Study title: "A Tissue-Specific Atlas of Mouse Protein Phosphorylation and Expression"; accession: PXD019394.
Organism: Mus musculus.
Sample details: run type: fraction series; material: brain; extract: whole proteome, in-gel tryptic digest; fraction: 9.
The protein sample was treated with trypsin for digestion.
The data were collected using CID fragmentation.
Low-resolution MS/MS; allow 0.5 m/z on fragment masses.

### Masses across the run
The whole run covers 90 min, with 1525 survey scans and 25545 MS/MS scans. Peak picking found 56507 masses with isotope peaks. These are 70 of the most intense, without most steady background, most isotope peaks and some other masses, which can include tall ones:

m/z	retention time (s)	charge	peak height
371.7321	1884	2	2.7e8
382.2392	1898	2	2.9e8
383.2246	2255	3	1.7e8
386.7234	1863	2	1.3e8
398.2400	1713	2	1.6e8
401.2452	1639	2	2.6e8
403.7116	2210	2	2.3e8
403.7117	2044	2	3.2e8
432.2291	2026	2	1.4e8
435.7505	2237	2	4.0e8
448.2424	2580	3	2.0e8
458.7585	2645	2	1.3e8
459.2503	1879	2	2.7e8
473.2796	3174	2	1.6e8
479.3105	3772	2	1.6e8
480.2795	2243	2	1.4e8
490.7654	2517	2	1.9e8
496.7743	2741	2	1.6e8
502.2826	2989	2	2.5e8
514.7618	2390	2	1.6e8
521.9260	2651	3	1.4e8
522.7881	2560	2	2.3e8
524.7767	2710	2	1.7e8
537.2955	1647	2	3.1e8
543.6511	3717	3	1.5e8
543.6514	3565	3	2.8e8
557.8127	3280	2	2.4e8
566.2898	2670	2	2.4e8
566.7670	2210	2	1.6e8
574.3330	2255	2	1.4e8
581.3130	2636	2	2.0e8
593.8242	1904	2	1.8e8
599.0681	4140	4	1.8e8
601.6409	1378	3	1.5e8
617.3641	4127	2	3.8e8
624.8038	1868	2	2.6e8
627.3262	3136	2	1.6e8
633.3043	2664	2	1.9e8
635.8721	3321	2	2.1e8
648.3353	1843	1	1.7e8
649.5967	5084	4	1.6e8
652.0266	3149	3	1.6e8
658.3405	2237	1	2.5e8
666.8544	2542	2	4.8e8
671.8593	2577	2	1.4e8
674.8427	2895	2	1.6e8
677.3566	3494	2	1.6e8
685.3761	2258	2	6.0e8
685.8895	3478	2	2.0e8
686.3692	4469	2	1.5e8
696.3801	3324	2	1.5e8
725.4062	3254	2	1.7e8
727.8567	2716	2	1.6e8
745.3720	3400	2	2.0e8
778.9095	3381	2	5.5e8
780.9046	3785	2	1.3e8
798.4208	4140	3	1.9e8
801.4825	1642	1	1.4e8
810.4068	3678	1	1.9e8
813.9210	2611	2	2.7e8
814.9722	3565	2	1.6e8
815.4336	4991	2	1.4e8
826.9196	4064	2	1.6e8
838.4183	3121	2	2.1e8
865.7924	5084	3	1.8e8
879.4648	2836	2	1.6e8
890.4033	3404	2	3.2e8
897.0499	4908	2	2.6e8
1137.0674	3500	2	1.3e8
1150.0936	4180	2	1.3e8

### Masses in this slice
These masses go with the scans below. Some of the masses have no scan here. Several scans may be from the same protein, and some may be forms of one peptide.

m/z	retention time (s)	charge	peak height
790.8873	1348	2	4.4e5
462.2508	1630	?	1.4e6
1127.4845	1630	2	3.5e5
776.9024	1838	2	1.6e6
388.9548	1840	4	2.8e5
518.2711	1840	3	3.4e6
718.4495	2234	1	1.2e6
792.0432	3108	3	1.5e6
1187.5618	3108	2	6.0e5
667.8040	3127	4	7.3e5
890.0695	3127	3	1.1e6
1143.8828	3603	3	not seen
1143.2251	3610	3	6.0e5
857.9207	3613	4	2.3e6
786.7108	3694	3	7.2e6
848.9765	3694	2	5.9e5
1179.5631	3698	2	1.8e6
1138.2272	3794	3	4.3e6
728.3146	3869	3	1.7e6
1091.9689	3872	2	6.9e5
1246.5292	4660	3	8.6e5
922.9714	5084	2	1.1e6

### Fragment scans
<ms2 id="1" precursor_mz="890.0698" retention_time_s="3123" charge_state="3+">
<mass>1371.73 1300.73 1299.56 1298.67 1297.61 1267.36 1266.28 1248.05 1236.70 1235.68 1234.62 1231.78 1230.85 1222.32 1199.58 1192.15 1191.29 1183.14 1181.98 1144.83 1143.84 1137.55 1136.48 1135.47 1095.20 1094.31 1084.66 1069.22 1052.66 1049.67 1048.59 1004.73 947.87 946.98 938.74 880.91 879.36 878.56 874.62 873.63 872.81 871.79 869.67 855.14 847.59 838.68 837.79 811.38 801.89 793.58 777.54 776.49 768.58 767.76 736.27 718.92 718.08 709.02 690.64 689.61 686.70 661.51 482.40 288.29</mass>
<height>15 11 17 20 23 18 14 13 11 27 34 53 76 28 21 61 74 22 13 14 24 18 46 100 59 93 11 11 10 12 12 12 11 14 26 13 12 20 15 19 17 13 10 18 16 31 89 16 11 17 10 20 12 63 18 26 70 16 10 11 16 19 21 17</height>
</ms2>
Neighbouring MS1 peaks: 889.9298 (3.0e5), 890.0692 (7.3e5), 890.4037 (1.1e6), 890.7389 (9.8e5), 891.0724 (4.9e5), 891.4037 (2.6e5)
Fragment matches:
| m/z | ion |
|---|---|
| 288.29 | y2 |
| 661.51 | y5 |
| 776.49 | y6 |
| 847.59 | y7 |
| 1048.59 | y9 |
| 1135.47 | y10 |
| 1234.62 | y11 |
| 1371.73 | y12 |
| 686.70 | y12^2 |
| 736.27 | y13^2 |
| 1094.31 | y19^2 |
| 1143.84 | y20^2 |
| 1230.85 | y21^2 |
| 1266.28 | y22^2 |
| 482.40 | b4 |
| 793.58 | b7 |
| 1297.61 | b11 |
| 718.08 | b12^2 |
| 767.76 | b13^2 |
| 946.98 | b17^2 |
| 1004.73 | b18^2 |
| 1069.22 | b19^2 |
| 1191.29 | b21^2 |
| 709.02 | b12-18^2 |
| 801.89 | b14-18^2 |
| 777.54 | y6 13C |
| 1136.48 | y10 13C |
| 1235.68 | y11 13C |
| 1298.67 | b11 13C |
Top candidate: HAC[+71.0371]VPVDFEEVHVSSNADEEDIR
Estimated probability: 0.85
Source protein: Isocitrate dehydrogenase [NAD] subunit gamma 1, mitochondrial (Idh3g, P70404)

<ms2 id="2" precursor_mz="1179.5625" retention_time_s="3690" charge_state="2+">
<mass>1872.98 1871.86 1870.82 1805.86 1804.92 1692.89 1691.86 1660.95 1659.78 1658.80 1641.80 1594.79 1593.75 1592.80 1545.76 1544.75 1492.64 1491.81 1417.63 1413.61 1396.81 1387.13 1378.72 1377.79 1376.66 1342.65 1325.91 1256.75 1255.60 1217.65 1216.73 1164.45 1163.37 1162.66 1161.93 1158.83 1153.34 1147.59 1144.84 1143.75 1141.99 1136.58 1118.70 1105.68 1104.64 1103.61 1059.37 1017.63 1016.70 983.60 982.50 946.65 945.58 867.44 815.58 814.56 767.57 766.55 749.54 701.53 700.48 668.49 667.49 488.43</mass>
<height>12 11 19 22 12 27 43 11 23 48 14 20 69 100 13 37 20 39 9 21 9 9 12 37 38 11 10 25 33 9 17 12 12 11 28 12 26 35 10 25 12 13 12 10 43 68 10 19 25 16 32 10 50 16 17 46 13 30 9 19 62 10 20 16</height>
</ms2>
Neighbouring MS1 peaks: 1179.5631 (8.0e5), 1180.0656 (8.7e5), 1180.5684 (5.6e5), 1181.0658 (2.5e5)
Fragment matches:
| m/z | ion |
|---|---|
| 488.43 | y4 |
| 700.48 | y6 |
| 814.56 | y7 |
| 945.58 | y8 |
| 1016.70 | y9 |
| 1103.61 | y10 |
| 1216.73 | y11 |
| 1376.66 | y12 |
| 1491.81 | y13 |
| 1592.80 | y14 |
| 1691.86 | y15 |
| 1804.92 | y16 |
| 667.49 | b6 |
| 766.55 | b7 |
| 867.44 | b8 |
| 982.50 | b9 |
| 1255.60 | b11 |
| 1342.65 | b12 |
| 1413.61 | b13 |
| 1544.75 | b14 |
| 1658.80 | b15 |
| 1870.82 | b17 |
| 749.54 | b7-17 |
| 1641.80 | b15-17 |
| 668.49 | b6 13C |
| 701.53 | y6 13C |
| 767.57 | b7 13C |
| 815.58 | y7 13C |
| 946.65 | y8 13C |
| 983.60 | b9 13C |
| 1017.63 | y9 13C |
| 1104.64 | y10 13C |
| 1217.65 | y11 13C |
| 1256.75 | b11 13C |
| 1377.79 | y12 13C |
| 1492.64 | y13 13C |
| 1545.76 | b14 13C |
| 1593.75 | y14 13C |
| 1659.78 | b15 13C |
| 1692.89 | y15 13C |
| 1871.86 | b17 13C |
Top candidate: SHSNQLVTDC[+57.0215]ISAMNPDTVLR
Estimated probability: 0.99
Source protein: 3'(2'),5'-bisphosphate nucleotidase 1 (Bpnt1, Q9Z0S1)

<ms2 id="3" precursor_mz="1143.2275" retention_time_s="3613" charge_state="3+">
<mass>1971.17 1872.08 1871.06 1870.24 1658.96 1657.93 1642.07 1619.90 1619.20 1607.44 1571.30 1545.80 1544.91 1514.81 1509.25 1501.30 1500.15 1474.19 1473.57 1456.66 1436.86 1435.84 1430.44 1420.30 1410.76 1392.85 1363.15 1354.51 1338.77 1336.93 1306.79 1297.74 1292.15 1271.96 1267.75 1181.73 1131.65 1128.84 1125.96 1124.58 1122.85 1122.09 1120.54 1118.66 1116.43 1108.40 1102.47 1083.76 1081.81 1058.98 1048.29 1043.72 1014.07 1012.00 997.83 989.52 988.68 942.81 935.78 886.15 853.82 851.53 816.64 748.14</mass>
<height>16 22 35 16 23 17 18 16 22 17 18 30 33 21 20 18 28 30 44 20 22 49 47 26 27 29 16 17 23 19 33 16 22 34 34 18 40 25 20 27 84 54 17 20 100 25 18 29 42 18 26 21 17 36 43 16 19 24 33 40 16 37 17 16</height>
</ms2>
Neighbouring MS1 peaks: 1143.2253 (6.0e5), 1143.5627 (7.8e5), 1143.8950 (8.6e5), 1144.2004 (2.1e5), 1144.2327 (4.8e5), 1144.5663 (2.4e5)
Fragment matches:
| m/z | ion |
|---|---|
| 1043.72 | y9 |
| 1544.91 | y15 |
| 1657.93 | y16 |
| 935.78 | y18^2 |
| 1971.17 | y19 |
| 1306.79 | y24^2 |
| 1473.57 | y27^2 |
| 886.15 | b16^2 |
| 942.81 | b17^2 |
| 1392.85 | b27^2 |
| 1456.66 | b28^2 |
| 1297.74 | y24-18^2 |
| 1545.80 | y15 13C |
Top candidate: KAVLASMDNENM[+15.9949]HTPDIGGQGTTSQAIQDIIR
Estimated probability: 0.75
Lower-ranked matches: KAVLASM[+15.9949]DNENMHTPDIGGQGTTSQAIQDIIR [0.10]
Source protein: Isocitrate dehydrogenase [NAD] subunit gamma 1, mitochondrial (Idh3g, P70404)

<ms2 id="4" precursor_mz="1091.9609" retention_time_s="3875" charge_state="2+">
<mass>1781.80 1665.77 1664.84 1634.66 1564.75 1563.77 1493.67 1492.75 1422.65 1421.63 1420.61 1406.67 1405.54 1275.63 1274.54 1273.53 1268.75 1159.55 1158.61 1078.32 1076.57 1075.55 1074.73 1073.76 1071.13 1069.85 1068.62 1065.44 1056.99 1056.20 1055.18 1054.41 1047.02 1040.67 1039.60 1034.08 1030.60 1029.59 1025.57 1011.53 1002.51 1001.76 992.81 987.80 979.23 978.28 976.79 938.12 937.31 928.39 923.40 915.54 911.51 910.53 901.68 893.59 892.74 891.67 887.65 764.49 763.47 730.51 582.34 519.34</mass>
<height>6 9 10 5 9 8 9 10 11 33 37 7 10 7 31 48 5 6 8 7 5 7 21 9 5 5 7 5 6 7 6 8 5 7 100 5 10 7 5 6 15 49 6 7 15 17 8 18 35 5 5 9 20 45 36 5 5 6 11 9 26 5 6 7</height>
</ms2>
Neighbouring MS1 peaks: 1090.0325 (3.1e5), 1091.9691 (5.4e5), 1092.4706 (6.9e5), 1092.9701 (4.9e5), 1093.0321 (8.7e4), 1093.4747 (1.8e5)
Fragment matches:
| m/z | ion |
|---|---|
| 519.34 | y4 |
| 763.47 | y6 |
| 910.53 | y7 |
| 1025.57 | y8 |
| 1268.75 | y10 |
| 1405.54 | y11 |
| 1492.75 | y12 |
| 1563.77 | y13 |
| 1634.66 | y14 |
| 1781.80 | y15 |
| 891.67 | y15^2 |
| 915.54 | b9 |
| 1029.59 | b10 |
| 1158.61 | b11 |
| 1273.53 | b12 |
| 1420.61 | b13 |
| 1664.84 | b15 |
| 901.68 | b16^2 |
| 937.31 | b17^2 |
| 1001.76 | b18^2 |
| 1011.53 | b10-18 |
| 764.49 | y6 13C |
| 911.51 | y7 13C |
| 1159.55 | b11 13C |
| 1274.54 | b12 13C |
| 1406.67 | y11 13C |
| 1421.63 | b13 13C |
| 1493.67 | y12 13C |
| 1665.77 | b15 13C |
Top candidate: AC[+57.0215]GLFAASHNEDFPFHAEY
Estimated probability: 0.90
Source protein: aldose reductase (Akr1b10, Q8BIV6)

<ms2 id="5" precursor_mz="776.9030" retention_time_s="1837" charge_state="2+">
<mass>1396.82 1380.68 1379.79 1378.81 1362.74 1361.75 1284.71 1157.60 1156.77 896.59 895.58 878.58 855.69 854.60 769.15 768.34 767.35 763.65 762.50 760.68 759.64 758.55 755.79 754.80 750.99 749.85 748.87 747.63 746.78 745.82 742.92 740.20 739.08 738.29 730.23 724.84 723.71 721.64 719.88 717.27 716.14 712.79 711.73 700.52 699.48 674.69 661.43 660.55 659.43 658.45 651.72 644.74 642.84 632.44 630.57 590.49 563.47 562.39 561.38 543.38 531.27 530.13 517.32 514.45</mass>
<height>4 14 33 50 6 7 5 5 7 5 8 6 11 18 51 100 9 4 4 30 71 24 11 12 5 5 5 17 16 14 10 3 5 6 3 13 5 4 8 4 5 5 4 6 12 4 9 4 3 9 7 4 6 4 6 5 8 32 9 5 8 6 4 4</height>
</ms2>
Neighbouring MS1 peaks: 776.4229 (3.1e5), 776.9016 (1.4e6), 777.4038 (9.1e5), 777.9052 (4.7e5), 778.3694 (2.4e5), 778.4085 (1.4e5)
Fragment matches:
| m/z | ion |
|---|---|
| 561.38 | y5 |
| 658.45 | y6 |
| 854.60 | y8 |
| 699.48 | b5 |
| 895.58 | b7 |
| 1378.81 | b12 |
| 1156.77 | y10-17 |
| 1284.71 | y11-17 |
| 878.58 | b7-17 |
| 1361.75 | b12-17 |
| 768.34 | parent-18^2 |
| 659.43 | y6 13C |
| 700.52 | b5 13C |
| 855.69 | y8 13C |
| 896.59 | b7 13C |
| 1157.60 | y10-17 13C |
| 1362.74 | b12-17 13C |
| 1379.79 | b12 13C |
Top candidate: NHQYRPVPTLGDR
Estimated probability: 0.99
Source protein: a variant or close relative of Neuronal membrane glycoprotein M6-b (Gpm6b, P35803)

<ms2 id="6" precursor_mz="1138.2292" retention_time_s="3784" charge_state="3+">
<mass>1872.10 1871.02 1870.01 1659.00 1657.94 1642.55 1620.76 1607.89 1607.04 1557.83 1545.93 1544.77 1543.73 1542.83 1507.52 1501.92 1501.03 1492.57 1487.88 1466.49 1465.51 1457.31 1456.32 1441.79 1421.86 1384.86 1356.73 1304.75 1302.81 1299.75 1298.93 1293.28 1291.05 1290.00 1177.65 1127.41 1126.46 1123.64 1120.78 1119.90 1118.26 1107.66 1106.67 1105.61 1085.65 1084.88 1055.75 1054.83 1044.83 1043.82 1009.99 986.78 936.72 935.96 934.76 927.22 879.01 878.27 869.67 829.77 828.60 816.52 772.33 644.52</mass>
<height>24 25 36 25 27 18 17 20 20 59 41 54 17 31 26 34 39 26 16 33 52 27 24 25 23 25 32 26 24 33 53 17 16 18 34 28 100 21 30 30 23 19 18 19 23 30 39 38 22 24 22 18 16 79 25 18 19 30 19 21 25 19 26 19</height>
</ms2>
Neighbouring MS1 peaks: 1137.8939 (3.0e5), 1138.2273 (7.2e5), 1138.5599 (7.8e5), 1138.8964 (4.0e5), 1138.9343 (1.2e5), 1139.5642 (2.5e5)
Fragment matches:
| m/z | ion |
|---|---|
| 644.52 | y5 |
| 828.60 | y7 |
| 1043.82 | y9 |
| 1302.81 | y12 |
| 1487.88 | y14 |
| 1544.77 | y15 |
| 1657.94 | y16 |
| 1870.01 | y18 |
| 935.96 | y18^2 |
| 1054.83 | y20^2 |
| 1119.90 | y21^2 |
| 1177.65 | y22^2 |
| 1298.93 | y24^2 |
| 1356.73 | y25^2 |
| 1465.51 | y27^2 |
| 1501.03 | y28^2 |
| 1557.83 | y29^2 |
| 816.52 | b8 |
| 772.33 | b14^2 |
| 878.27 | b16^2 |
| 1055.75 | b20^2 |
| 1084.88 | b21^2 |
| 1293.28 | b25^2 |
| 869.67 | b16-18^2 |
| 1545.93 | y15 13C |
| 1659.00 | y16 13C |
| 1871.02 | y18 13C |
Top candidate: KAVLASMDNEN[+0.9840]MHTPDIGGQGTTSQAIQDIIR
Estimated probability: 0.70
Lower-ranked matches: KAVLASMDN[+0.9840]ENMHTPDIGGQGTTSQAIQDIIR [0.10]; KAVLASMDNENMHTPDIGGQ[+0.9840]GTTSQAIQDIIR [0.05]
Source protein: Isocitrate dehydrogenase [NAD] subunit gamma 1, mitochondrial (Idh3g, P70404)

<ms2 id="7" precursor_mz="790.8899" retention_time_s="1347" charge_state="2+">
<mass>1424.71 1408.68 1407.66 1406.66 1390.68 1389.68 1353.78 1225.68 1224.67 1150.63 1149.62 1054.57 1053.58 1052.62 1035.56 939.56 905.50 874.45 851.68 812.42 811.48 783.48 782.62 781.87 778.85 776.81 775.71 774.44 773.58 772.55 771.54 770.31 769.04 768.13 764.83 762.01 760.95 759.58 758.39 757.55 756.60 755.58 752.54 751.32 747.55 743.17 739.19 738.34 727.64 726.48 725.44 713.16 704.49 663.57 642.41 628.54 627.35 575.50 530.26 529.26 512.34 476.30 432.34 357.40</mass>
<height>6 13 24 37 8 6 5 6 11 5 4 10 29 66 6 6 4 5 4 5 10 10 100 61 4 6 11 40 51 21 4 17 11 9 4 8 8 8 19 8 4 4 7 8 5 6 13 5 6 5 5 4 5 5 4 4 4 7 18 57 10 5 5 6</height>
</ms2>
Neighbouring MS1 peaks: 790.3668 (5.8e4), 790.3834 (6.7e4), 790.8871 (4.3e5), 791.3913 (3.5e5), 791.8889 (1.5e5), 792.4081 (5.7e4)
Fragment matches:
| m/z | ion |
|---|---|
| 811.48 | y7 |
| 939.56 | y8 |
| 1052.62 | y9 |
| 1224.67 | y11 |
| 1353.78 | y12 |
| 1424.71 | y13 |
| 529.26 | b5 |
| 642.41 | b6 |
| 1406.66 | b13 |
| 1035.56 | y9-17 |
| 1149.62 | y10-18 |
| 1150.63 | y10-17 |
| 512.34 | b5-17 |
| 1389.68 | b13-17 |
| 781.87 | parent-18^2 |
| 530.26 | b5 13C |
| 812.42 | y7 13C |
| 1053.58 | y9 13C |
| 1225.68 | y11 13C |
Top candidate: RAEGDIKPYSSSDR
Estimated probability: 0.99
Source protein: Alpha-tubulin N-acetyltransferase 1 (Atat1, Q8K341)

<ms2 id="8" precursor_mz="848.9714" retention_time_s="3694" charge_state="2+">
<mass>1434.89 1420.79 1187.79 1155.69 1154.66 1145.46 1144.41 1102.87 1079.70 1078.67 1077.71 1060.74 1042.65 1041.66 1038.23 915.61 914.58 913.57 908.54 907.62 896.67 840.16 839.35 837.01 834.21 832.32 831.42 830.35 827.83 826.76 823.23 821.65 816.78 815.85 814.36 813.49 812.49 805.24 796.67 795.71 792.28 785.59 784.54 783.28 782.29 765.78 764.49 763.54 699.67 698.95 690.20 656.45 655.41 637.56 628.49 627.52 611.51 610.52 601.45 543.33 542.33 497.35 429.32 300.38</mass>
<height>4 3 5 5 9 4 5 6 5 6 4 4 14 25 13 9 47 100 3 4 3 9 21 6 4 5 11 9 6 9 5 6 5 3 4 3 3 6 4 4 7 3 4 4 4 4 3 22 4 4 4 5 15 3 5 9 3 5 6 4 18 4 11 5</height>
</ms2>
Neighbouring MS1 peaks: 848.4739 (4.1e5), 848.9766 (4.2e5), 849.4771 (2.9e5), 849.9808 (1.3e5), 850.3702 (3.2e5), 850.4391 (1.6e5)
Fragment matches:
| m/z | ion |
|---|---|
| 601.45 | y5 |
| 913.57 | y8 |
| 1041.66 | y9 |
| 1154.66 | y10 |
| 698.95 | y12^2 |
| 300.38 | b2 |
| 429.32 | b3 |
| 542.33 | b4 |
| 655.41 | b5 |
| 1434.89 | b12 |
| 637.56 | b5-18 |
| 1077.71 | b9-18 |
| 1078.67 | b9-17 |
| 627.52 | a5 |
| 839.35 | parent-18^2 |
| 543.33 | b4 13C |
| 656.45 | b5 13C |
| 914.58 | y8 13C |
| 1042.65 | y9 13C |
| 1079.70 | b9-17 13C |
| 1155.69 | y10 13C |
Top candidate: LWELLKPNTPLESR picked at isotope +1
Estimated probability: 0.98
Source protein: ELMO domain-containing protein 1 (Elmod1, Q3V1U8)

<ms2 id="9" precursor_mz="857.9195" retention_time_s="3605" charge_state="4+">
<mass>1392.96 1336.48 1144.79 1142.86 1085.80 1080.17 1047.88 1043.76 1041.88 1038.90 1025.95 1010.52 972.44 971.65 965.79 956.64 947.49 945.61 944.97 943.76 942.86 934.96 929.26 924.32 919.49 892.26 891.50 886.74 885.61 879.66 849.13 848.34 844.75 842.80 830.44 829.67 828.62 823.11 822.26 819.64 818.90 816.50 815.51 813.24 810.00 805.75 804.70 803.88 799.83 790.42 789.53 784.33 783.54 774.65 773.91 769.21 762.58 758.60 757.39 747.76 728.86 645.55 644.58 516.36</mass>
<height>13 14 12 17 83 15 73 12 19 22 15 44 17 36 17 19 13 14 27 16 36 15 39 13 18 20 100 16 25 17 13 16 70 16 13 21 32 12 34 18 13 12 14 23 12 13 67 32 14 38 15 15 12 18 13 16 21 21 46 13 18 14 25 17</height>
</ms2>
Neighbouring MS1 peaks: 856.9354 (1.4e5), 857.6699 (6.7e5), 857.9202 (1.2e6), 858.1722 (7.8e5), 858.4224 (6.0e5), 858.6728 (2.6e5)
Fragment matches:
| m/z | ion |
|---|---|
| 516.36 | y4 |
| 644.58 | y5 |
| 757.39 | y6 |
| 828.62 | y7 |
| 956.64 | y8 |
| 1043.76 | y9 |
| 1144.79 | y10 |
| 942.86 | b17^2 |
| 971.65 | b18^2 |
| 891.50 | b26^3 |
| 929.26 | b27^3 |
| 1010.52 | b29^3 |
| 1047.88 | b30^3 |
| 1085.80 | b31^3 |
| 645.55 | y5 13C |
Top candidate: KAVLASMDNEN[+0.9840]M[+15.9949]HTPDIGGQGTTSQAIQDIIR
Estimated probability: 0.30
Lower-ranked matches: KAVLASMDN[+0.9840]ENM[+15.9949]HTPDIGGQGTTSQAIQDIIR [0.25]; KAVLASMDNENM[+15.9949]HTPDIGGQGTTSQAIQDIIR picked at isotope +1 [0.20]; KAVLASM[+15.9949]DNEN[+0.9840]MHTPDIGGQGTTSQAIQDIIR [0.10]
Source protein: Isocitrate dehydrogenase [NAD] subunit gamma 1, mitochondrial (Idh3g, P70404)

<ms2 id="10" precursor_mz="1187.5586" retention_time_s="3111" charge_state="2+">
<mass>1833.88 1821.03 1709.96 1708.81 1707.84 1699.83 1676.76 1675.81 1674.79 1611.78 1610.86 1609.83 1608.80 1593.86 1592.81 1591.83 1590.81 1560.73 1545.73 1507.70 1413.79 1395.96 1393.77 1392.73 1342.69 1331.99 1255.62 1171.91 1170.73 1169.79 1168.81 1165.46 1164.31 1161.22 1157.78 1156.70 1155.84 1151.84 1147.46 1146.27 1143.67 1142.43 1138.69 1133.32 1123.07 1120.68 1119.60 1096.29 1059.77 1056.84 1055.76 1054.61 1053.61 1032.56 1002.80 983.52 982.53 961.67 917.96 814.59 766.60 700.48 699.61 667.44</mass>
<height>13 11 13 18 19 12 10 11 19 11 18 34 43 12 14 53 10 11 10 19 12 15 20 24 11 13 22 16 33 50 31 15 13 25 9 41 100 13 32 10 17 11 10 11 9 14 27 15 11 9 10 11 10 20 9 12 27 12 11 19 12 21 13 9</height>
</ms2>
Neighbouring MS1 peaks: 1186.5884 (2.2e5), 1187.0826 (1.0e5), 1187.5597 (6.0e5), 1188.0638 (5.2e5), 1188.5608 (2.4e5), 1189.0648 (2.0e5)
Compared with scan 2, this peptide measures about 15.99 Da heavier. Shared peaks include scan 2's b6, b9, b11, b12, b13, y6 and y7. Moved by the same mass: that scan's b14 to 1560.73, b15 to 1674.79, y8 to 961.67, y9 to 1032.56, y10 to 1119.60.
Fragment matches:
| m/z | ion |
|---|---|
| 700.48 | y6 |
| 814.59 | y7 |
| 961.67 | y8 |
| 1032.56 | y9 |
| 1119.60 | y10 |
| 1392.73 | y12 |
| 1507.70 | y13 |
| 1608.80 | y14 |
| 1707.84 | y15 |
| 1821.03 | y16 |
| 667.44 | b6 |
| 982.53 | b9 |
| 1142.43 | b10 |
| 1255.62 | b11 |
| 1342.69 | b12 |
| 1413.79 | b13 |
| 1560.73 | b14 |
| 1674.79 | b15 |
| 1590.81 | y14-18 |
| 983.52 | b9 13C |
| 1120.68 | y10 13C |
| 1393.77 | y12 13C |
| 1609.83 | y14 13C |
| 1675.81 | b15 13C |
| 1708.81 | y15 13C |
Top candidate: SHSNQLVTDC[+57.0215]ISAM[+15.9949]NPDTVLR
Estimated probability: 0.99
Source protein: 3'(2'),5'-bisphosphate nucleotidase 1 (Bpnt1, Q9Z0S1)

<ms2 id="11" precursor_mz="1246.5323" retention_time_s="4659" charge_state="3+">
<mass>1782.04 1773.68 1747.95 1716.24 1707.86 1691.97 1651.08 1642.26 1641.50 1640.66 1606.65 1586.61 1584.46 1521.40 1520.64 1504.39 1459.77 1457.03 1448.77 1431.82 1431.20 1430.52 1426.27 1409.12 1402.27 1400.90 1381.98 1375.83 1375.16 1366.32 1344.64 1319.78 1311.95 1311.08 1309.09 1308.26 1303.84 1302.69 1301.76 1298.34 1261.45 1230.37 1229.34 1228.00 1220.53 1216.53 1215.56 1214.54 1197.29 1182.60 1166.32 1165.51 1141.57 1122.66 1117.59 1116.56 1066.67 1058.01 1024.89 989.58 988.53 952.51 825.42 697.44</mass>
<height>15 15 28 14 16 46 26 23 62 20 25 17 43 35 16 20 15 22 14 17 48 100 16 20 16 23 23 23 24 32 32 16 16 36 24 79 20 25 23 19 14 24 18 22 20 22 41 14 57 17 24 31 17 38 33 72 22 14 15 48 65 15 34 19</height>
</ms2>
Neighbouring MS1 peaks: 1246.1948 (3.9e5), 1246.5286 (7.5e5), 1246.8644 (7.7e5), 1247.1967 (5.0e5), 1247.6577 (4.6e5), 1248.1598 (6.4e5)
Fragment matches:
| m/z | ion |
|---|---|
| 697.44 | y5 |
| 825.42 | y6 |
| 988.53 | y7 |
| 1116.56 | y8 |
| 1215.56 | y9 |
| 1344.64 | y10 |
| 1459.77 | y11 |
| 1606.65 | y12 |
| 1308.26 | y21^2 |
| 1381.98 | y22^2 |
| 1430.52 | y23^2 |
| 1640.66 | y26^2 |
| 1747.95 | y28^2 |
| 1165.51 | y28^3 |
| 1122.66 | b9 |
| 1197.29 | b20^2 |
| 1261.45 | b21^2 |
| 1311.08 | b22^2 |
| 1375.16 | b23^2 |
| 1457.03 | b24^2 |
| 1520.64 | b25^2 |
| 1586.61 | b26^2 |
| 1651.08 | b27^2 |
| 1716.24 | b28^2 |
| 1782.04 | b29^2 |
| 1366.32 | b23-18^2 |
| 989.58 | y7 13C |
| 1117.59 | y8 13C |
| 1216.53 | y9 13C |
Top candidate: LEITNC[+57.0215]FPFPQHTEDDADFDEVQYQMEMMR picked at isotope +1
Estimated probability: 0.85
Source protein: Eukaryotic translation initiation factor 3 subunit H (Eif3h, Q91WK2)

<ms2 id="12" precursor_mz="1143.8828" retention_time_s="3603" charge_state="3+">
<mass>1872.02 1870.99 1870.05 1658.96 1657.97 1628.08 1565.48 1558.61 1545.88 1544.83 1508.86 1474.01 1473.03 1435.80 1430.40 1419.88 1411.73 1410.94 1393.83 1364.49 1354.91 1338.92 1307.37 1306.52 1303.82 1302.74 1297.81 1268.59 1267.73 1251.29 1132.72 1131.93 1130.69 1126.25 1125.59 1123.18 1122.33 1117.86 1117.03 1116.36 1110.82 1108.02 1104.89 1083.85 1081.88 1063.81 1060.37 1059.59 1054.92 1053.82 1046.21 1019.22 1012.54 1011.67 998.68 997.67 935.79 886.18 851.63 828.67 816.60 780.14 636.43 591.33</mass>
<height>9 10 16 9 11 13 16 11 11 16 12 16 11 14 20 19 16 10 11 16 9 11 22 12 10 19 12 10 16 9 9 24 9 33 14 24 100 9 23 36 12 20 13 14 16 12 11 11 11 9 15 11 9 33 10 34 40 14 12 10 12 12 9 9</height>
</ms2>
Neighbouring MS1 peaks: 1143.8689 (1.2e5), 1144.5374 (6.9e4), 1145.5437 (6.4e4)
Fragment matches:
| m/z | ion |
|---|---|
| 1302.74 | y12 |
| 935.79 | y18^2 |
| 1307.37 | y24^2 |
| 1364.49 | y25^2 |
| 1430.40 | y26^2 |
| 1474.01 | y27^2 |
| 816.60 | b8 |
| 1059.59 | b10 |
| 1558.61 | b14 |
| 780.14 | b14^2 |
| 886.18 | b16^2 |
| 1628.08 | b31^2 |
| 1046.21 | y20-18^2 |
| 828.67 | y7 or b15^2 |
| 1054.92 | y20^2 or b20-18^2 |
| 1303.82 | y12 13C |
Top candidate: KAVLASMDNENM[+15.9949]HTPDIGGQ[+0.9840]GTTSQAIQDIIR picked at isotope +1
Estimated probability: 0.45
Lower-ranked matches: KAVLASMDNENM[+15.9949]HTPDIGGQGTTSQ[+0.9840]AIQDIIR picked at isotope +1 [0.15]; KAVLASMDNEN[+0.9840]M[+15.9949]HTPDIGGQGTTSQAIQDIIR picked at isotope +1 [0.10]; KAVLASMDNENM[+15.9949]HTPDIGGQGTTSQAIQDIIR picked at isotope +2 [0.10]
Source protein: Isocitrate dehydrogenase [NAD] subunit gamma 1, mitochondrial (Idh3g, P70404), if the peptide is right

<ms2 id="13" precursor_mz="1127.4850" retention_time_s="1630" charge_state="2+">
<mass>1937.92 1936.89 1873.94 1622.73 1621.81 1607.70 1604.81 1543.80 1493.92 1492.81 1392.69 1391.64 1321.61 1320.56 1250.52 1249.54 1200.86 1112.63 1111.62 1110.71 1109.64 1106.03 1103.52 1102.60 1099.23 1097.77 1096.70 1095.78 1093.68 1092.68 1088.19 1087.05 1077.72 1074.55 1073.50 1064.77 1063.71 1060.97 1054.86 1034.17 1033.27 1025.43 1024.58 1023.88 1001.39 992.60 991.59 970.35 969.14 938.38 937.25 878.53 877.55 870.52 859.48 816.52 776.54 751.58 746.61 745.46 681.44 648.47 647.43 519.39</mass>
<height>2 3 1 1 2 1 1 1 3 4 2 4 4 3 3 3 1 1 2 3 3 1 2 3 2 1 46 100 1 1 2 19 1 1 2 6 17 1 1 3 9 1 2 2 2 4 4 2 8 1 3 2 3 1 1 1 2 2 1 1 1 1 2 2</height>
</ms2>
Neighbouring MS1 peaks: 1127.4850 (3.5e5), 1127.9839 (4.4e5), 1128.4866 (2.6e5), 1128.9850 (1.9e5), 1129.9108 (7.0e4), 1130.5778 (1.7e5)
Fragment matches:
| m/z | ion |
|---|---|
| 647.43 | y5 |
| 877.55 | y7 |
| 991.59 | y8 |
| 1249.54 | y10 |
| 1320.56 | y11 |
| 1391.64 | y12 |
| 1492.81 | y13 |
| 1936.89 | y17 |
| 969.14 | y17^2 |
| 1033.27 | y18^2 |
| 1102.60 | y9-18 |
| 878.53 | y7 13C |
| 1250.52 | y10 13C |
| 1392.69 | y12 13C |
| 1493.92 | y13 13C |
| 1937.92 | y17 13C |
Top candidate: [+42.0106]-M[+15.9949]KPAM[+15.9949]ETAAEENTEQSQER
Estimated probability: 0.90
Source protein: Neuronal membrane glycoprotein M6-b (Gpm6b, P35803)

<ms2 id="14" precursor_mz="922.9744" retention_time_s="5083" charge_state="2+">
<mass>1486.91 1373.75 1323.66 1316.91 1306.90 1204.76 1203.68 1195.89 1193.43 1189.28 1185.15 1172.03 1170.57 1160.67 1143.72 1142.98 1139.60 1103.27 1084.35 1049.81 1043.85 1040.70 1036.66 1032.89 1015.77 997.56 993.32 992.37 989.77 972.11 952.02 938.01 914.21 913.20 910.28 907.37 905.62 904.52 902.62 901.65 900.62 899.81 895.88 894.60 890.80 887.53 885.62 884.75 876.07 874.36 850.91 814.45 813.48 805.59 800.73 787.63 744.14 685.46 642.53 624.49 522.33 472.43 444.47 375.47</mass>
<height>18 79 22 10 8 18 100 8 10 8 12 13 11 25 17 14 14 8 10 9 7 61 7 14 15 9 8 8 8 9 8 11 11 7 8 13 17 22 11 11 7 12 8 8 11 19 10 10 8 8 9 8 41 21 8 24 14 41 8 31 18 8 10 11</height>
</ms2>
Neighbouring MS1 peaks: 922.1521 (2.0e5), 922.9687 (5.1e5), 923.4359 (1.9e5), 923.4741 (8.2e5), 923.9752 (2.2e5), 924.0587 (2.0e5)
Fragment matches:
| m/z | ion |
|---|---|
| 522.33 | y4 |
| 685.46 | y5 |
| 813.48 | y6 |
| 1040.70 | y8 |
| 1203.68 | y9 |
| 1373.75 | y11 |
| 1486.91 | y12 |
| 744.14 | y12^2 |
| 800.73 | y13^2 |
| 894.60 | y15^2 |
| 472.43 | b5 |
| 642.53 | b7 |
| 805.59 | b8 |
| 1160.67 | b11 |
| 1323.66 | b12 |
| 624.49 | b7-18 |
| 1143.72 | b11-17 |
| 1306.90 | b12-17 |
| 914.21 | parent-18^2 |
| 814.45 | y6 13C |
| 1204.76 | y9 13C |
Top candidate: GMGLLGLYNLQYFAER
Estimated probability: 0.99
Source protein: ELMO domain-containing protein 1 (Elmod1, Q3V1U8)

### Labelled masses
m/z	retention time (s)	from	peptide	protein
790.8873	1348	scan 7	RAEGDIKPYSSSDR	Atat1
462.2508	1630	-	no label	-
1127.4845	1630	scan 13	[+42.0106]-M[+15.9949]KPAM[+15.9949]ETAAEENTEQSQER	Gpm6b
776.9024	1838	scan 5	NHQYRPVPTLGDR	a variant or close relative of Gpm6b
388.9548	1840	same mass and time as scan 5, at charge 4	NHQYRPVPTLGDR	a variant or close relative of Gpm6b
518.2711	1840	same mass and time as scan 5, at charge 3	NHQYRPVPTLGDR	a variant or close relative of Gpm6b
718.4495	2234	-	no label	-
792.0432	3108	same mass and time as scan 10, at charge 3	SHSNQLVTDC[+57.0215]ISAM[+15.9949]NPDTVLR	Bpnt1
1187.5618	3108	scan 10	SHSNQLVTDC[+57.0215]ISAM[+15.9949]NPDTVLR	Bpnt1
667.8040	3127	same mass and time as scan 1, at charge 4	HAC[+71.0371]VPVDFEEVHVSSNADEEDIR	Idh3g
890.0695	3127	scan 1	HAC[+71.0371]VPVDFEEVHVSSNADEEDIR	Idh3g
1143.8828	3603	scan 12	KAVLASMDNENM[+15.9949]HTPDIGGQ[+0.9840]GTTSQAIQDIIR picked at isotope +1 (only a guess)	Idh3g, if the peptide is right
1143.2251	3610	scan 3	KAVLASMDNENM[+15.9949]HTPDIGGQGTTSQAIQDIIR (site uncertain)	Idh3g
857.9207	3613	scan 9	KAVLASMDNEN[+0.9840]M[+15.9949]HTPDIGGQGTTSQAIQDIIR (modification uncertain)	Idh3g
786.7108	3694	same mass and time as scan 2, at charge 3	SHSNQLVTDC[+57.0215]ISAMNPDTVLR	Bpnt1
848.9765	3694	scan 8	LWELLKPNTPLESR picked at isotope +1	Elmod1
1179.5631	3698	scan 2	SHSNQLVTDC[+57.0215]ISAMNPDTVLR	Bpnt1
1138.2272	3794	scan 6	KAVLASMDNEN[+0.9840]MHTPDIGGQGTTSQAIQDIIR (site uncertain)	Idh3g
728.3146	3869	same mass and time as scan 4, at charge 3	AC[+57.0215]GLFAASHNEDFPFHAEY	Akr1b10
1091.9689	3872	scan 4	AC[+57.0215]GLFAASHNEDFPFHAEY	Akr1b10
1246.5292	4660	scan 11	LEITNC[+57.0215]FPFPQHTEDDADFDEVQYQMEMMR picked at isotope +1	Eif3h
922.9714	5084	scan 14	GMGLLGLYNLQYFAER	Elmod1

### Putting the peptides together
- Scans 1, 3, 6 and 9: 2 peptides of Isocitrate dehydrogenase [NAD] subunit gamma 1, mitochondrial (Idh3g, P70404). These scans cover residues 79-101 and 350-381 of its 393 residues. Scan 12 may belong here too.
- Scans 5 and 13: 2 peptides of Neuronal membrane glycoprotein M6-b (Gpm6b, P35803) or of its close relatives.
- Scans 8 and 14: 2 peptides of ELMO domain-containing protein 1 (Elmod1, Q3V1U8). These scans cover residues 141-154 and 175-190 of its 326 residues.